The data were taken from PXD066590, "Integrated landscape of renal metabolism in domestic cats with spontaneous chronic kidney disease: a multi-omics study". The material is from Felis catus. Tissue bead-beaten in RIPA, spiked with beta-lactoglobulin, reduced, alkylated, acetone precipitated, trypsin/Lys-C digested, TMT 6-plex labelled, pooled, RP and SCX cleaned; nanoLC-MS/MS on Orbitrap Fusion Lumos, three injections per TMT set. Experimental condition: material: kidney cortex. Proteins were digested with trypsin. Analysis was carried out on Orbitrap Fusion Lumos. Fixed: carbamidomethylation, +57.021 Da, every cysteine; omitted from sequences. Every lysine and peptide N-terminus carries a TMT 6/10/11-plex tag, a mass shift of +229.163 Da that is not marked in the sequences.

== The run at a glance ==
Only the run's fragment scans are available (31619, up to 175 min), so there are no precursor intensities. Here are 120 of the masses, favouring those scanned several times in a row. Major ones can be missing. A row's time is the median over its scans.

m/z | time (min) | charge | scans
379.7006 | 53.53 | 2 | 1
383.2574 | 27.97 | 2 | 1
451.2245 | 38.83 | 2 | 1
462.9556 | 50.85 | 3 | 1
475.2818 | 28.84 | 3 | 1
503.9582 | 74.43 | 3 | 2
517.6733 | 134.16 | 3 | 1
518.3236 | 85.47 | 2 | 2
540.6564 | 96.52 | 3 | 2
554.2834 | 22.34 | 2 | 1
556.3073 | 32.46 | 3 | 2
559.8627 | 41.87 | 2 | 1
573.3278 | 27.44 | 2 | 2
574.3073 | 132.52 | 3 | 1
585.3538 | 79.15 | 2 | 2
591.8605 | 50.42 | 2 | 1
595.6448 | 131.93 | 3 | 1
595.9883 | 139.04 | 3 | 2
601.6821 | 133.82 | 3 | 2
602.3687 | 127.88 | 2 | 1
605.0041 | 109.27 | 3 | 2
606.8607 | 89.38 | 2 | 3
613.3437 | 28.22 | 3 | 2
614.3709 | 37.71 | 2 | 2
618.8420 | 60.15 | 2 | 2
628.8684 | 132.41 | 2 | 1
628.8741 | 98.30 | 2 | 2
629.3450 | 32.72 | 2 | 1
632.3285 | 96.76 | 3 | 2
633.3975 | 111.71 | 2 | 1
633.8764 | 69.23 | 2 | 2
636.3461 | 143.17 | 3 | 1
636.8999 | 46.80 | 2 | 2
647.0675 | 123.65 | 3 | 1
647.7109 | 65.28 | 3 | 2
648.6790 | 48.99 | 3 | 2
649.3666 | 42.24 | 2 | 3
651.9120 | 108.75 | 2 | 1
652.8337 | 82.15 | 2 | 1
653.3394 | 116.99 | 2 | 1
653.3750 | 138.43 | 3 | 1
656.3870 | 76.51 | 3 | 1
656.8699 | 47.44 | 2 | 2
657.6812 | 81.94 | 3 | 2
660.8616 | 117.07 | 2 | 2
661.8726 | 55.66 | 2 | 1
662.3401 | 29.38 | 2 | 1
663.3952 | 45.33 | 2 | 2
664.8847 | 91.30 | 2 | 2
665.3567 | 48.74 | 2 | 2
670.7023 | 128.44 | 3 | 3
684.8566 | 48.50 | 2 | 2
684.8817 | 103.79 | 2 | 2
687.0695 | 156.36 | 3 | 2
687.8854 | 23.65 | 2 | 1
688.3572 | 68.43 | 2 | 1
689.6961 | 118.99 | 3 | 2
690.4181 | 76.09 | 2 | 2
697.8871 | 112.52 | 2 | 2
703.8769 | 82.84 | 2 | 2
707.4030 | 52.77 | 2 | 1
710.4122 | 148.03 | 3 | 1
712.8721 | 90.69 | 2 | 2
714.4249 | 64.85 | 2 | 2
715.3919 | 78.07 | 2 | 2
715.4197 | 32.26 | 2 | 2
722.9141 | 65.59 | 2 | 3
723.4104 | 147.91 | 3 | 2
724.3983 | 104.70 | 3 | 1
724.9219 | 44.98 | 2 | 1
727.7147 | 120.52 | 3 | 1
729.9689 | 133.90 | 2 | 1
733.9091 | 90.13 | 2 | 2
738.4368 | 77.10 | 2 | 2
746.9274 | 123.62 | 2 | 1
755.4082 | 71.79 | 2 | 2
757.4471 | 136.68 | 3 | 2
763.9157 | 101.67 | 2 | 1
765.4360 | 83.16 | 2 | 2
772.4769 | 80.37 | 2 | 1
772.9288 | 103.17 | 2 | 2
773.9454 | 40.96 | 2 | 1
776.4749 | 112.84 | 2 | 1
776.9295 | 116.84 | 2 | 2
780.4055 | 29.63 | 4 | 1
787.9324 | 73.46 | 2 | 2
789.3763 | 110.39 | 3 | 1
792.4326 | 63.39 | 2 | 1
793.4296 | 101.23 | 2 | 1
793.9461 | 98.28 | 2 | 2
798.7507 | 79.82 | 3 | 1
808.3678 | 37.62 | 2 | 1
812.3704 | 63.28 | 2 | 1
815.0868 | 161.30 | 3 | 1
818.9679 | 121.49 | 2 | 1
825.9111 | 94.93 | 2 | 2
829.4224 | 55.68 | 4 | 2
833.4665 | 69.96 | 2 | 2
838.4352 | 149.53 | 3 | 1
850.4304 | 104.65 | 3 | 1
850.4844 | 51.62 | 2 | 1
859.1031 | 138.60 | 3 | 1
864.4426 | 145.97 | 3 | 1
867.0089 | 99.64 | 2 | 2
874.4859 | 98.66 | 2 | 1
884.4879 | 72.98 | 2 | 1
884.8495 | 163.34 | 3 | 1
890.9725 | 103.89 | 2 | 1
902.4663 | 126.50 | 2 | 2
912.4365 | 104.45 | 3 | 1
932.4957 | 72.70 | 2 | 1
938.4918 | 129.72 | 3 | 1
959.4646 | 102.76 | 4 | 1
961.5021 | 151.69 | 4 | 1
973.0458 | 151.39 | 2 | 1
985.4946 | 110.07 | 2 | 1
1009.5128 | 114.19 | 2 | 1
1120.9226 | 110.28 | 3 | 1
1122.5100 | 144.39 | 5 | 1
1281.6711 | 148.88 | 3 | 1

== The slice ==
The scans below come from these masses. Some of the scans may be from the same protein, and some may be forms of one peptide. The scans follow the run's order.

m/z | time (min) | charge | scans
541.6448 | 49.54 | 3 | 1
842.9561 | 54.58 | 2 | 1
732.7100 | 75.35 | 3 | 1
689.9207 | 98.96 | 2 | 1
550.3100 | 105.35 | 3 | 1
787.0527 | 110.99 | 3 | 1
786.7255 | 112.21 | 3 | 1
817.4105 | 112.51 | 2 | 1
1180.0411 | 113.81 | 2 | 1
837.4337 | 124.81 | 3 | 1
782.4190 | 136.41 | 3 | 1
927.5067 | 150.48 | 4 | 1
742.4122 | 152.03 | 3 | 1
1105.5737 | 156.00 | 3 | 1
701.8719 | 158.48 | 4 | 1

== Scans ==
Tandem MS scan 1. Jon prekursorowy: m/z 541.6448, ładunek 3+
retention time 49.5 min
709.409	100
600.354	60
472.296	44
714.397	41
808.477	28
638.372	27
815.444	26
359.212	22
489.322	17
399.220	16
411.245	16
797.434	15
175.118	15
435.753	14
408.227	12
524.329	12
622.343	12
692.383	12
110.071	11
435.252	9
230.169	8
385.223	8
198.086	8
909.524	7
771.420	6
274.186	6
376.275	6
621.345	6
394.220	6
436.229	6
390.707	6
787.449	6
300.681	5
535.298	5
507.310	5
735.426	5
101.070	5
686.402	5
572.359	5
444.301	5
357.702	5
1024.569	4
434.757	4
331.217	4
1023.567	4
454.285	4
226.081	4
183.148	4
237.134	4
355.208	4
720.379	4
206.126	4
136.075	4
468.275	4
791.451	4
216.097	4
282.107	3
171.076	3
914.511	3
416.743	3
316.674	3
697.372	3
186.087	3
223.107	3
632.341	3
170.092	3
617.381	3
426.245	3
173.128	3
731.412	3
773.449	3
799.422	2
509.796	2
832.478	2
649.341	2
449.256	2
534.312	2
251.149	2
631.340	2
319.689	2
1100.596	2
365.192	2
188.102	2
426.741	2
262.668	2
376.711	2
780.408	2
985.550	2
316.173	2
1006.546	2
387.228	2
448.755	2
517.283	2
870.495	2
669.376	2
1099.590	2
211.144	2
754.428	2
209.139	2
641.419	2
Fragment matches: 175.118 y1 +R, 274.186 y2 +V, 411.245 y3 +H, 206.126 y3 2+, 524.329 y4 +L, 262.668 y4 2+, 638.372 y5 +N, 319.689 y5 2+, 709.409 y6 +A, 355.208 y6 2+, 808.477 y7 +V, 909.524 y8 +T, 1023.567 y9 +N, 359.212 b1 +E, 472.296 b2 +L, 600.354 b3 +Q, 714.397 b4 +N, 815.444 b5 +T, 914.511 b6 +V, 985.550 b7 +A, 1099.590 b8 +N, 394.220 y3-NH3, 621.345 y5-NH3, 692.383 y6-NH3, 791.451 y7-NH3, 1006.546 y9-NH3, 454.285 b2-H2O, 697.372 b4-NH3, 797.434 b5-H2O, 331.217 a1, 444.301 a2, 572.359 a3, 686.402 a4, 787.449 a5, 186.087 internal AN, 188.102 internal NT-CO, 198.086 internal NT-H2O, 209.139 internal HV-CO, 216.097 internal NT, 237.134 internal HV, 251.149 internal LH, 365.192 internal NLH, 436.229 internal ANLH, 101.070 Imm-Q, 110.071 Imm-H, 230.169 tag ion, 1024.569 y9 13C, 1100.596 b8 13C
Proposed peptides:
* ELQNTVANLHVR [near certain, 99%]

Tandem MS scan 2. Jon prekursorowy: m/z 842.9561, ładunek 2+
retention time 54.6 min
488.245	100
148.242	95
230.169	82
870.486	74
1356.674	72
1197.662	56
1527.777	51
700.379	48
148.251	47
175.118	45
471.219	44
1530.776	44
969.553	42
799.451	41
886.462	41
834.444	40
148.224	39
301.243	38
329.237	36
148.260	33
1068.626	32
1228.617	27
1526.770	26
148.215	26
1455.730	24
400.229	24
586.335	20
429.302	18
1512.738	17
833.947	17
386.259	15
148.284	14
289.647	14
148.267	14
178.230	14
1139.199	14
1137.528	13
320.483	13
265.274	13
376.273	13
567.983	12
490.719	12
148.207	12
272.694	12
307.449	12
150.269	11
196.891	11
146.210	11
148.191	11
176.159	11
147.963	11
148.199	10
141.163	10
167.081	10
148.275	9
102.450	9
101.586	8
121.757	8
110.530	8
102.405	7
Fragment matches: 175.118 y1 +R, 488.245 y4 +PSE, 886.462 y8, 1228.617 y11 +ENV, 1356.674 y13 +GA, 329.237 b1 +V, 386.259 b2 +G, 586.335 b4 +AE, 700.379 b5 +N, 799.451 b6 +V, 870.486 b7 +A, 969.553 b8 +V, 1068.626 b9 +V, 1197.662 b10 +E, 471.219 y4-NH3, 301.243 a1, 429.302 a3, 833.947 parent-H2O 2+, 834.444 parent-NH3 2+, 230.169 tag ion
Proposed peptides:
* VGAENVAVVEPSER [near certain, 99%]

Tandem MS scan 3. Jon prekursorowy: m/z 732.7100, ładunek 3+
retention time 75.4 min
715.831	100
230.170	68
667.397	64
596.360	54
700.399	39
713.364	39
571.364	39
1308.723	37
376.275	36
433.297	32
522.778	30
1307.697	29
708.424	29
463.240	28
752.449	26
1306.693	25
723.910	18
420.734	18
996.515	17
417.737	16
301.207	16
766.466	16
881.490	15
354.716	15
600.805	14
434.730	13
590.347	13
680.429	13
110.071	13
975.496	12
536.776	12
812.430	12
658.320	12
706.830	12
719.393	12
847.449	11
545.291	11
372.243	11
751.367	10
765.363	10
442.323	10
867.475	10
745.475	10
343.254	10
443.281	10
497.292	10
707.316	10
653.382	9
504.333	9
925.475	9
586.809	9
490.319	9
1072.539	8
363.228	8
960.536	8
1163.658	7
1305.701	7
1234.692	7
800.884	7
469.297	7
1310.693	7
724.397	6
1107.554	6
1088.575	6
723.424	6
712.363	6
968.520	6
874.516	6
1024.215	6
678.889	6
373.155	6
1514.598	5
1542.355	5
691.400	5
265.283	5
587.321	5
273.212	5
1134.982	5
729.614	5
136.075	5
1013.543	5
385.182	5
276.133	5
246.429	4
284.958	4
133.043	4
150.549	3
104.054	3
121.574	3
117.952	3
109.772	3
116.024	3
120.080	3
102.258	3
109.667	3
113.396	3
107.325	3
Fragment matches: 376.275 y1 +K, 433.297 y2 +G, 596.360 y3 +Y, 667.397 y4 +A, 766.466 y5 +V, 881.490 y6 +D, 996.515 y7 +D, 343.254 b1 +L, 442.323 b2 +V, 571.364 b3 +E, 708.424 b4 +H, 354.716 b4 2+, 434.730 b5 2+ +C, 925.475 b6 +G, 463.240 b6 2+, 1072.539 b7 +F, 536.776 b7 2+, 600.805 b8 2+ +Q, 658.320 b9 2+ +D, 715.831 b10 2+ +D, 765.363 b11 2+ +V, 800.884 b12 2+ +A, 1107.554 y8-NH3, 706.830 b10-H2O 2+, 707.316 b10-NH3 2+, 680.429 a4, 276.133 internal FQ, 110.071 Imm-H, 120.080 Imm-F, 133.043 Imm-C(cam), 136.075 Imm-Y, 230.170 tag ion
Proposed peptides:
* LVEHCGFQDDVAYGK [near certain, 99%]

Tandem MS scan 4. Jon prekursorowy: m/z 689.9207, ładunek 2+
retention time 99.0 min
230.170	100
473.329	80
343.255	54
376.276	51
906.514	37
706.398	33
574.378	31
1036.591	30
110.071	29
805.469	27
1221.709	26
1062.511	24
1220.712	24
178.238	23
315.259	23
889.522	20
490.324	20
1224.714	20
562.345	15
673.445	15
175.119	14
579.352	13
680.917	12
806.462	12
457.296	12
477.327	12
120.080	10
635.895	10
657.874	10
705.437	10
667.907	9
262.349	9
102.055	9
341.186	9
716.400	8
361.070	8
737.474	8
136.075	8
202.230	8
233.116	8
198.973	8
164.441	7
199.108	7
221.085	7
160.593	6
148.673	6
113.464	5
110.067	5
Fragment matches: 376.276 y1 +K, 473.329 y2 +P, 574.378 y3 +T, 673.445 y4 +V, 889.522 y6 +SE, 1036.591 y7 +F, 343.255 b1 +I, 490.324 b2 +F, 706.398 b4 +SE, 805.469 b5 +V, 906.514 b6 +T, 315.259 a1, 680.917 parent-H2O 2+, 199.108 internal TP, 102.055 Imm-E, 120.080 Imm-F, 230.170 tag ion
Proposed peptides:
* IFSEVTPK [near certain, 99%]

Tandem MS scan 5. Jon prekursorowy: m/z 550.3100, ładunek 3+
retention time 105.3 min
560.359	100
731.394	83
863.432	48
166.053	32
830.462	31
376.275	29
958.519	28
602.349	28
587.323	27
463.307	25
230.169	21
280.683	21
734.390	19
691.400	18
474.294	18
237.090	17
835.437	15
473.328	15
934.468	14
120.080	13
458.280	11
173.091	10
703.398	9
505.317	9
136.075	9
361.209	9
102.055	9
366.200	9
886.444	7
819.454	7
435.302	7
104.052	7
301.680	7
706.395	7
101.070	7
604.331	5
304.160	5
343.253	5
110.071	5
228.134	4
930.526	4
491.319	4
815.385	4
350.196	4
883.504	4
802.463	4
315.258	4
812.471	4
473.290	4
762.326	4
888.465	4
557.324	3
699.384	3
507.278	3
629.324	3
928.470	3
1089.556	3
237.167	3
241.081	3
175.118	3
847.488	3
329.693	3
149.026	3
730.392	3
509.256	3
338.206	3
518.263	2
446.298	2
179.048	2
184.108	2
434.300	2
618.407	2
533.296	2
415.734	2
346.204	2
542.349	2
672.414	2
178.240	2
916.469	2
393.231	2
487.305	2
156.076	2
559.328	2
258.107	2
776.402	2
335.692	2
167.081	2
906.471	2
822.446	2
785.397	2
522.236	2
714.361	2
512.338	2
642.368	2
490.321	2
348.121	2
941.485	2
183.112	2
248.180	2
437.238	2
Fragment matches: 376.275 y1 +K, 463.307 y2 +S, 560.359 y3 +P, 280.683 y3 2+, 691.400 y4 +M, 346.204 y4 2+, 819.454 y5 +Q, 361.209 b1 +M, 474.294 b2 +L, 602.349 b3 +Q, 731.394 b4 +E, 830.462 b5 +V, 958.519 b6 +Q, 1089.556 b7 +M, 542.349 y3-H2O, 714.361 b4-NH3, 941.485 b6-NH3, 446.298 a2, 703.398 a4, 802.463 a5, 930.526 a6, 228.134 internal VQ, 258.107 internal QE, 101.070 Imm-Q, 102.055 Imm-E, 104.052 Imm-M, 230.169 tag ion
Proposed peptides:
* MLQEVQMPSK [near certain, 99%]

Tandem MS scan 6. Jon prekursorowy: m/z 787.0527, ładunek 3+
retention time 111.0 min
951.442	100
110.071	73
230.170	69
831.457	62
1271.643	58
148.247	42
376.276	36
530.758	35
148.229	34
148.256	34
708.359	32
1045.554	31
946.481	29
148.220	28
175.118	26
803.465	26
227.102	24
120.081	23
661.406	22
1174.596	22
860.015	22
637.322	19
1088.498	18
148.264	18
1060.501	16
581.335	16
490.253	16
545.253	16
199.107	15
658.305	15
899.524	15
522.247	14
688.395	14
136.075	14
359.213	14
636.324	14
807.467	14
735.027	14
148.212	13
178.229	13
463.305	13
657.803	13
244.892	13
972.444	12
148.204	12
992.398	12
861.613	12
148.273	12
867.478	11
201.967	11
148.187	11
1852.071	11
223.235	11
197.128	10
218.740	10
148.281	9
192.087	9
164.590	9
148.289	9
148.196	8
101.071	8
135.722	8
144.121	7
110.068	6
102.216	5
Fragment matches: 175.118 y1 +R, 831.457 y7, 946.481 y8 +N[Deamidated], 1045.554 y9 +V, 1174.596 y10 +E, 1271.643 y11 +P, 636.324 y11 2+, 359.213 b1 +E, 490.253 b2 +M, 637.322 b3 +F, 708.359 b4 +A, 951.442 b6 +QD, 1088.498 b7 +H, 657.803 b9 2+ +PE, 1060.501 a7, 199.107 internal PE-CO, 227.102 internal PE, 101.071 Imm-Q, 110.071 Imm-H, 120.081 Imm-F, 230.170 tag ion, 658.305 b9 2+ 13C
Proposed peptides:
* EMFAQDHPEVN[Deamidated]SLEEVVR [near certain, 99%]

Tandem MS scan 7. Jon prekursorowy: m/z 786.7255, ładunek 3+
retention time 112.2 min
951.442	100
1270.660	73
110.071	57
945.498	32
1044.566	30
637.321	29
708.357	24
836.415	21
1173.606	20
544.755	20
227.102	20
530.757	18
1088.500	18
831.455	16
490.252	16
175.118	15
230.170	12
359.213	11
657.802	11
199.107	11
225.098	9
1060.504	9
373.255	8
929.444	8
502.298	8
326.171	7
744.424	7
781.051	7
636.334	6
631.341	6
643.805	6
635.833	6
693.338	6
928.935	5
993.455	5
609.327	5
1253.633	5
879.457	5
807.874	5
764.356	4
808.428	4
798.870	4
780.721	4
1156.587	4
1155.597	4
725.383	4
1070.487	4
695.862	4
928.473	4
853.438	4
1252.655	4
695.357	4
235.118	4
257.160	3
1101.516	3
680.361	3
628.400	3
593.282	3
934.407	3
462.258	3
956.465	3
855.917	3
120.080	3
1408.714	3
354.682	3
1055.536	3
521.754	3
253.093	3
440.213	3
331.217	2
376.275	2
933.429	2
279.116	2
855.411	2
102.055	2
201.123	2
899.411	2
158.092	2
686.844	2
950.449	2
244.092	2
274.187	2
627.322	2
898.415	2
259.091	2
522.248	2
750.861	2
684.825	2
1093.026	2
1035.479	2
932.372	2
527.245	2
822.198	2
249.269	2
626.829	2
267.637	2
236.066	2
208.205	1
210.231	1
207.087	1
Compared with scan 6, this peptide measures about 0.98 Da lighter. Shared peaks include scan 6's b2, b3, b4, b6, b7, b9 2+, y1 and y7. Shifted by that mass, divided by the ion's charge: that scan's y8 to 945.498, y9 to 1044.566, y10 to 1173.606, y11 to 1270.660, y11 2+ to 635.833.
Fragment matches: 175.118 y1 +R, 274.187 y2 +V, 373.255 y3 +V, 502.298 y4 +E, 631.341 y5 +E, 744.424 y6 +L, 831.455 y7 +S, 945.498 y8 +N, 1044.566 y9 +V, 1173.606 y10 +E, 1270.660 y11 +P, 635.833 y11 2+, 359.213 b1 +E, 490.252 b2 +M, 637.321 b3 +F, 708.357 b4 +A, 836.415 b5 +Q, 951.442 b6 +D, 1088.500 b7 +H, 544.755 b7 2+, 593.282 b8 2+ +P, 657.802 b9 2+ +E, 764.356 b11 2+ +VN, 807.874 b12 2+ +S, 928.935 b14 2+ +LE, 993.455 b15 2+ +E, 158.092 y1-NH3, 257.160 y2-NH3, 928.473 y8-NH3, 1155.597 y10-H2O, 1156.587 y10-NH3, 1252.655 y11-H2O, 1253.633 y11-NH3, 626.829 y11-H2O 2+, 627.322 y11-NH3 2+, 695.357 y12-H2O 2+, 933.429 b6-H2O, 934.407 b6-NH3, 1070.487 b7-H2O, 798.870 b12-H2O 2+, 855.411 b13-H2O 2+, 331.217 a1, 462.258 a2, 609.327 a3, 680.361 a4, 1060.504 a7, 780.721 parent-H2O 3+, 781.051 parent-NH3 3+, 199.107 internal PE-CO, 201.123 internal SL, 225.098 internal DH-CO, 227.102 internal PE, 235.118 internal HP, 244.092 internal QD, 253.093 internal DH, 259.091 internal EE, 279.116 internal MF, 326.171 internal PEV, 440.213 internal PEVN, 527.245 internal PEVNS, 102.055 Imm-E, 110.071 Imm-H, 120.080 Imm-F, 230.170 tag ion, 636.334 y11 2+ 13C, 695.862 y12-H2O 2+ 13C, 855.917 b13-H2O 2+ 13C, 929.444 b14 2+ 13C
Proposed peptides:
* EMFAQDHPEVNSLEEVVR [near certain, 99%]

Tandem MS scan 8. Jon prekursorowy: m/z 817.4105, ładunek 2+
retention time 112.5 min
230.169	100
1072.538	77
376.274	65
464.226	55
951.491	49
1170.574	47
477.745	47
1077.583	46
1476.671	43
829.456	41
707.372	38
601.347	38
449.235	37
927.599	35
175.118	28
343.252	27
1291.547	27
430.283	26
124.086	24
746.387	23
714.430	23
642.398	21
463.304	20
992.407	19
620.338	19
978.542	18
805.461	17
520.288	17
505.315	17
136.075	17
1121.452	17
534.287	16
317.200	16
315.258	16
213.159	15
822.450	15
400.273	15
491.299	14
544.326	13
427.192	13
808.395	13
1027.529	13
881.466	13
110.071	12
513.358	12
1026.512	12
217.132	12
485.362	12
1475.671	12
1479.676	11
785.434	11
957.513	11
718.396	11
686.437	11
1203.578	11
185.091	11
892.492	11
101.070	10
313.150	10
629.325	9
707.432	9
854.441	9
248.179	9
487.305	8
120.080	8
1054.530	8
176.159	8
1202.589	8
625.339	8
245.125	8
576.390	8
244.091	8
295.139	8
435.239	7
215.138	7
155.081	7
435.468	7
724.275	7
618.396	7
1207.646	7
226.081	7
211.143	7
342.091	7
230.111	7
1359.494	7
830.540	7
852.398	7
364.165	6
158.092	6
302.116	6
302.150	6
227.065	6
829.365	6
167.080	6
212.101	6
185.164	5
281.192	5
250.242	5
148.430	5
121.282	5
Fragment matches: 175.118 y1 +R, 464.226 y4 +MAS, 992.407 y8, 1121.452 y9 +E, 1291.547 y11 +GL, 343.252 b1 +L, 400.273 b2 +G, 513.358 b3 +L, 642.398 b4 +E, 805.461 b5 +Y, 892.492 b6 +S, 1170.574 b8 +YD, 158.092 y1-NH3, 245.125 y2-NH3, 315.258 a1, 485.362 a3, 808.395 parent-H2O 2+, 136.075 Imm-Y, 230.169 tag ion
Proposed peptides:
* LGLEYSYDMASR [near certain, 99%]

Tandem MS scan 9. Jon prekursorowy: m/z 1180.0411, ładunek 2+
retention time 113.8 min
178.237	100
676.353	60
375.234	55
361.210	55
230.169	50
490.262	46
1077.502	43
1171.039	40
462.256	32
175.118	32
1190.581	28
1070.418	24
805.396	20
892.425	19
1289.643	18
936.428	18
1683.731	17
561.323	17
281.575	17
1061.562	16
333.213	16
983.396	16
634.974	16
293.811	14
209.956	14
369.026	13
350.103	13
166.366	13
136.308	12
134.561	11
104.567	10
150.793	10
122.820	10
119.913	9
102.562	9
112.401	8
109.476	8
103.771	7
Fragment matches: 175.118 y1 +R, 375.234 y3 +TV, 490.262 y4 +D, 983.396 y8, 1070.418 y9 +S, 1683.731 y15, 361.210 b1 +M, 462.256 b2 +T, 561.323 b3 +V, 676.353 b4 +D, 805.396 b5 +E, 892.425 b6 +S, 1077.502 b8 +GQ, 1190.581 b9 +L, 1289.643 b10 +V, 333.213 a1, 1171.039 parent-H2O 2+, 230.169 tag ion
Proposed peptides:
* MTVDESGQLVSCSMDDTVR [near certain, 99%]

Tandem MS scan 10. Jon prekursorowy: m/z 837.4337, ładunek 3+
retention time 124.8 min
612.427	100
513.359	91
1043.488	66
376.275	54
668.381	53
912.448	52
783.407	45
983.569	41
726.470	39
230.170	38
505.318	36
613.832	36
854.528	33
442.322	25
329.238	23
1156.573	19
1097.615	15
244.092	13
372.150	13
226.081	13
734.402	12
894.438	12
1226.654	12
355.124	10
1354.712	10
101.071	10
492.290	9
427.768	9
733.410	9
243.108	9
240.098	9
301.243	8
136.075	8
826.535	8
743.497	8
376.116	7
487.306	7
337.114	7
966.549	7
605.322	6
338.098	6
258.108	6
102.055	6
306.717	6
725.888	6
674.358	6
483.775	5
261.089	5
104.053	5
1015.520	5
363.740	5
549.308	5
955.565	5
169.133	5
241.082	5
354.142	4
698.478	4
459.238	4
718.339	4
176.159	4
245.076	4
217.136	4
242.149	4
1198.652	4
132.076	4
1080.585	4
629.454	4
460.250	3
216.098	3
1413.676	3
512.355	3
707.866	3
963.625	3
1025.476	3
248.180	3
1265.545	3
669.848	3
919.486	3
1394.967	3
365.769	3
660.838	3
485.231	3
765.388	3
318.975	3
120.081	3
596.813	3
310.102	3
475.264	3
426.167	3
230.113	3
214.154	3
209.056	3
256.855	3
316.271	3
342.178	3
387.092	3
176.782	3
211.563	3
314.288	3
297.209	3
Fragment matches: 376.275 y1 +K, 505.318 y2 +E, 668.381 y3 +Y, 783.407 y4 +D, 912.448 y5 +E, 1043.488 y6 +M, 1156.573 y7 +L, 1413.676 y9 +EQ, 329.238 b1 +V, 442.322 b2 +L, 513.359 b3 +A, 612.427 b4 +V, 726.470 b5 +N, 854.528 b6 +Q, 983.569 b7 +E, 1097.615 b8 +N, 1226.654 b9 +E, 1354.712 b10 +Q, 487.306 y2-H2O, 894.438 y5-H2O, 1025.476 y6-H2O, 966.549 b7-NH3, 1080.585 b8-NH3, 301.243 a1, 698.478 a5, 826.535 a6, 214.154 internal QL-CO, 216.098 internal EN-CO, 226.081 internal EN-H2O, 230.113 internal QE-CO, 240.098 internal QE-H2O, 242.149 internal QL, 243.108 internal NQ, 244.092 internal EN, 245.076 internal ED, 258.108 internal QE, 261.089 internal ME, 342.178 internal VNQ, 354.142 internal NQE-H2O, 372.150 internal NQE, 376.116 internal MED, 485.231 internal NEQL, 101.071 Imm-Q, 102.055 Imm-E, 104.053 Imm-M, 136.075 Imm-Y, 230.170 tag ion
Proposed peptides:
* VLAVNQENEQLMEDYEK [near certain, 99%]

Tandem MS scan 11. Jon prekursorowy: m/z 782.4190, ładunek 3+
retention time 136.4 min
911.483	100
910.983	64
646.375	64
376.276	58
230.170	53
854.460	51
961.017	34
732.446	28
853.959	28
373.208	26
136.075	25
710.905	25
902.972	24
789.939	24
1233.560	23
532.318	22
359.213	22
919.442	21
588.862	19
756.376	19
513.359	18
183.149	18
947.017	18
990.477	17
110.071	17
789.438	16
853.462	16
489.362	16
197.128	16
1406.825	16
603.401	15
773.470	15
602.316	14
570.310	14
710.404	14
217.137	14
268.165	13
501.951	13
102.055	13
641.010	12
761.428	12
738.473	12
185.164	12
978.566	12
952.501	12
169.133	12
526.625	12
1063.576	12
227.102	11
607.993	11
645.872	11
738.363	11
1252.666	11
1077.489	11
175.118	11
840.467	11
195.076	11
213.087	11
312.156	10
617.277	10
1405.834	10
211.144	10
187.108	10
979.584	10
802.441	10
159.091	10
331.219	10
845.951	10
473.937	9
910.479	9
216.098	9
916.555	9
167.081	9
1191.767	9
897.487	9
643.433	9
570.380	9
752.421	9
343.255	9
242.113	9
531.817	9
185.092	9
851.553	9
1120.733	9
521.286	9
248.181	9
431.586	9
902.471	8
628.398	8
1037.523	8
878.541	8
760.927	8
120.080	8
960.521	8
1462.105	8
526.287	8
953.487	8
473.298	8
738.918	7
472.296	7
Fragment matches: 376.276 y1 +K, 489.362 y2 +L, 603.401 y3 +N, 732.446 y4 +E, 916.555 y6 +AI, 359.213 b1 +E, 756.376 b4 +FYS, 919.442 b5 +Y, 990.477 b6 +A, 1233.560 b8 +NE, 911.483 y14-H2O 2+, 738.363 b4-H2O, 331.219 a1, 268.165 internal PVA, 102.055 Imm-E, 120.080 Imm-F, 136.075 Imm-Y, 230.170 tag ion
Proposed peptides:
* EFYSYANEPVAIENLK [near certain, 99%]

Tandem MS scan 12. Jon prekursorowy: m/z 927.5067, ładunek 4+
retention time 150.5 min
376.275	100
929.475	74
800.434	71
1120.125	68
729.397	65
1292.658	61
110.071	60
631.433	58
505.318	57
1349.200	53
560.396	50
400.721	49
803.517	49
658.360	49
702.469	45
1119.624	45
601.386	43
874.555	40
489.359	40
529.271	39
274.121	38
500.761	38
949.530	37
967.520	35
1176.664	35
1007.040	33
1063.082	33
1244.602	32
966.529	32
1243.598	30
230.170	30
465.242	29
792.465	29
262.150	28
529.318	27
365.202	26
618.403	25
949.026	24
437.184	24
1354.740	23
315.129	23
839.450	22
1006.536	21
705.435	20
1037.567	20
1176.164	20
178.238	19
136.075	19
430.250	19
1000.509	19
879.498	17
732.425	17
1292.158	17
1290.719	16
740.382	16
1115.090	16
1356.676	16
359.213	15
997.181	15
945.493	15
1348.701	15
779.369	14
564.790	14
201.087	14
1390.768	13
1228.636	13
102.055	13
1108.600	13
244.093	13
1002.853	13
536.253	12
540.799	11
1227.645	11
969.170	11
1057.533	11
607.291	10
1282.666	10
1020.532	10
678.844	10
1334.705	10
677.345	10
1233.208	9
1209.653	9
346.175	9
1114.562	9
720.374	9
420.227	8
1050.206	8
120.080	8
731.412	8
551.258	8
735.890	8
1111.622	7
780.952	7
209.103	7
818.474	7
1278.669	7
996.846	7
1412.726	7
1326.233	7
Fragment matches: none made
Proposed peptides: no reliable match

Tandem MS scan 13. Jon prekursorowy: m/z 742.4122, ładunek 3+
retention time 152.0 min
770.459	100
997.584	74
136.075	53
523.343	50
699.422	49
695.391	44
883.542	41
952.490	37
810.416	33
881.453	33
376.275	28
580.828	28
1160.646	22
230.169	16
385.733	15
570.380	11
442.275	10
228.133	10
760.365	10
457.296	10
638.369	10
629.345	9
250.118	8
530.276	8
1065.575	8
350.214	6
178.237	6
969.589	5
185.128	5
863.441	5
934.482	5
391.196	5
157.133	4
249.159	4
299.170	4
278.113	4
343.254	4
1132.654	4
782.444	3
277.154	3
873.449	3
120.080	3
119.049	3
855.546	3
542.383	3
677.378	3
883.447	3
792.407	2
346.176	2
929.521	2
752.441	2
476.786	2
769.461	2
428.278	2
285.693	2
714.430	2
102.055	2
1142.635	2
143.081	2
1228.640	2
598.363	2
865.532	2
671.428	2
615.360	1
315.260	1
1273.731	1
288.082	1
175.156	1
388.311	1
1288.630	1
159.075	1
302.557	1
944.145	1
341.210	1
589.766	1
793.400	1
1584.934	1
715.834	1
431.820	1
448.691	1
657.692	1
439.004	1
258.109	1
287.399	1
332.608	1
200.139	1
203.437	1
Fragment matches: 376.275 y1 +K, 523.343 y2 +F, 638.369 y3 +D, 695.391 y4 +G, 810.416 y5 +D, 881.453 y6 +A, 952.490 y7 +A, 1065.575 y8 +L, 1228.640 y9 +Y, 343.254 b1 +L, 457.296 b2 +N, 570.380 b3 +L, 699.422 b4 +E, 770.459 b5 +A, 883.542 b6 +I, 997.584 b7 +N, 1160.646 b8 +Y, 1273.731 b9 +L, 677.378 y4-H2O, 792.407 y5-H2O, 863.441 y6-H2O, 934.482 y7-H2O, 752.441 b5-H2O, 865.532 b6-H2O, 1142.635 b8-H2O, 315.260 a1, 542.383 a3, 671.428 a4, 855.546 a6, 969.589 a7, 1132.654 a8, 143.081 internal AA, 157.133 internal AI-CO, 185.128 internal AI, 200.139 internal NL-CO, 228.133 internal NL, 249.159 internal YL-CO, 250.118 internal NY-CO, 258.109 internal AAD, 277.154 internal YL, 278.113 internal NY, 288.082 internal DGD, 299.170 internal AIN, 391.196 internal INY, 102.055 Imm-E, 120.080 Imm-F, 136.075 Imm-Y, 230.169 tag ion
Proposed peptides:
* LNLEAINYLAADGDFK [near certain, 99%]
Another precursor seems to contribute: ATENDIYNFFSPLNPVR [z=3] - 598.363 y5, 760.365 b5, 782.444 y7, 873.449 b6, 929.521 y8

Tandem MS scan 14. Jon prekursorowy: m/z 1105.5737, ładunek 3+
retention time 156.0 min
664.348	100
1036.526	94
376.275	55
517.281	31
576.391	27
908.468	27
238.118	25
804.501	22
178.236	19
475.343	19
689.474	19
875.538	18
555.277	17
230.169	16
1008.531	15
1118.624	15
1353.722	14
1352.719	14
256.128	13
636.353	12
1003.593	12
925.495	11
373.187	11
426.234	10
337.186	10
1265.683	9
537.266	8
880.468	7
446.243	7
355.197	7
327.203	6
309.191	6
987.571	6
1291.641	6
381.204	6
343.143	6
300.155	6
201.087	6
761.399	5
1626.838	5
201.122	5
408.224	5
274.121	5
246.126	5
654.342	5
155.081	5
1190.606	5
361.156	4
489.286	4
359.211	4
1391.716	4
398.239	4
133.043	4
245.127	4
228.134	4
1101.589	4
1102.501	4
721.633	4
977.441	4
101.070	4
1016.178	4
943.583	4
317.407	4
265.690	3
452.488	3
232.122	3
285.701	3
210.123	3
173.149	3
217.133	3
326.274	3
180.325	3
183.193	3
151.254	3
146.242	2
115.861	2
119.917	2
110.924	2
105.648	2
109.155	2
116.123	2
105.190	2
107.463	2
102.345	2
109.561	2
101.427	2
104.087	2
Fragment matches: 376.275 y1 +K, 475.343 y2 +V, 576.391 y3 +T, 689.474 y4 +L, 804.501 y5 +D, 875.538 y6 +A, 1003.593 y7 +Q, 1118.624 y8 +D, 1265.683 y9 +F, 1352.719 y10 +S, 359.211 b1 +E, 446.243 b2 +S, 517.281 b3 +A, 664.348 b4 +F, 761.399 b5 +P, 908.468 b6 +F, 1036.526 b7 +Q, 1190.606 b9 +PG, 1291.641 b10 +T, 1101.589 y8-NH3, 489.286 a3, 636.353 a4, 880.468 a6, 1008.531 a7, 155.081 internal PG, 201.087 internal AE, 201.122 internal TV, 217.133 internal FP-CO, 238.118 internal PGT-H2O, 245.127 internal FP, 246.126 internal CI-CO, 256.128 internal PGT, 274.121 internal CI, 300.155 internal VAE, 343.143 internal CIS-H2O, 355.197 internal PGTV, 361.156 internal CIS, 373.187 internal PFQ, 426.234 internal PGTVA, 555.277 internal PGTVAE, 101.070 Imm-Q, 133.043 Imm-C(cam), 230.169 tag ion, 1353.722 y10 13C
Proposed peptides:
* ESAFPFQPGTVAEVCISFDQADLTVK [near certain, 99%]

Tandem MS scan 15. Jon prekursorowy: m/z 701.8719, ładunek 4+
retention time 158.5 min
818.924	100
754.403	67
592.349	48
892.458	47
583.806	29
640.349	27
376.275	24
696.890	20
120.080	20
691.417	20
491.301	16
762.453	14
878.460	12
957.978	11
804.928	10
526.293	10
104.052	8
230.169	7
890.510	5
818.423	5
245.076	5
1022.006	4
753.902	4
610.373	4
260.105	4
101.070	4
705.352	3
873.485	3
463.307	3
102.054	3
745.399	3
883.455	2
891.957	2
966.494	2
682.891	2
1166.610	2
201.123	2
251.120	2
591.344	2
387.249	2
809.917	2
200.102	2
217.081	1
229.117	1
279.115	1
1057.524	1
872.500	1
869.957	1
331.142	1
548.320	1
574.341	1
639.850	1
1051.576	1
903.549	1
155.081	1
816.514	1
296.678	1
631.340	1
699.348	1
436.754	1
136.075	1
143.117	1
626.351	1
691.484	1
Fragment matches: 376.275 y1 +K, 491.301 y2 +D, 592.349 y3 +T, 296.678 y3 2+, 691.417 y4 +V, 762.453 y5 +A, 890.510 y6 +Q, 387.249 b3 2+ +GKE, 1051.576 b5 +YD, 526.293 b5 2+, 1166.610 b6 +D, 583.806 b6 2+, 640.349 b7 2+ +L, 696.890 b8 2+ +L, 754.403 b9 2+ +D, 818.924 b10 2+ +E, 892.458 b11 2+ +F, 957.978 b12 2+ +M, 1022.006 b13 2+ +Q, 1057.524 b14 2+ +A, 574.341 y3-H2O, 872.500 y6-H2O, 873.485 y6-NH3, 436.754 y6-H2O 2+, 631.340 b7-H2O 2+, 745.399 b9-H2O 2+, 809.917 b10-H2O 2+, 883.455 b11-H2O 2+, 200.102 internal QA, 201.123 internal VT, 217.081 internal TD, 229.117 internal DL, 245.076 internal DE, 251.120 internal FM-CO, 260.105 internal MQ, 279.115 internal FM, 331.142 internal MQA, 101.070 Imm-Q, 102.054 Imm-E, 104.052 Imm-M, 120.080 Imm-F, 136.075 Imm-Y, 230.169 tag ion
Proposed peptides:
* GKEYDDLLDEFMQAVTDK [near certain, 99%]

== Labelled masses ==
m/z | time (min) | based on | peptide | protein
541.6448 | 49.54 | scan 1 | ELQNTVANLHVR | SCAMP2
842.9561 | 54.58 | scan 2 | VGAENVAVVEPSER | CBLIF
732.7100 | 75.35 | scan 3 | LVEHCGFQDDVAYGK | MYO1E
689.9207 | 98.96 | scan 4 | IFSEVTPK | SIRT2
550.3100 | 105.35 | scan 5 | MLQEVQMPSK | DPP4
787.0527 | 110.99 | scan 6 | EMFAQDHPEVN[Deamidated]SLEEVVR | ME3
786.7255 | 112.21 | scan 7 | EMFAQDHPEVNSLEEVVR | ME3
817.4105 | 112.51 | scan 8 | LGLEYSYDMASR | PLBD1
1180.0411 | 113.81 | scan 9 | MTVDESGQLVSCSMDDTVR | WDR1
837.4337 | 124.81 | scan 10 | VLAVNQENEQLMEDYEK | ACTN1
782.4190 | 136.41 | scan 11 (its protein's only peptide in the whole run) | EFYSYANEPVAIENLK | MTTP (rests on one peptide)
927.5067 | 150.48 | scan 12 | no label | -
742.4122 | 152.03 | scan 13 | LNLEAINYLAADGDFK | LGALS1
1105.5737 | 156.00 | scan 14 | ESAFPFQPGTVAEVCISFDQADLTVK | LGALS1
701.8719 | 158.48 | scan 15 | GKEYDDLLDEFMQAVTDK | ME3

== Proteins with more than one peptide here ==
- Scans 6, 7 and 15: 2 peptides of Malic enzyme (ME3, A0ABI7YKI8). These scans cover residues 351-368 and 485-502 of its 702 residues.
- Scans 13 and 14: 2 peptides of Galectin (LGALS1, A0ABI8A288). These scans cover residues 98-123 and 136-151 of its 158 residues.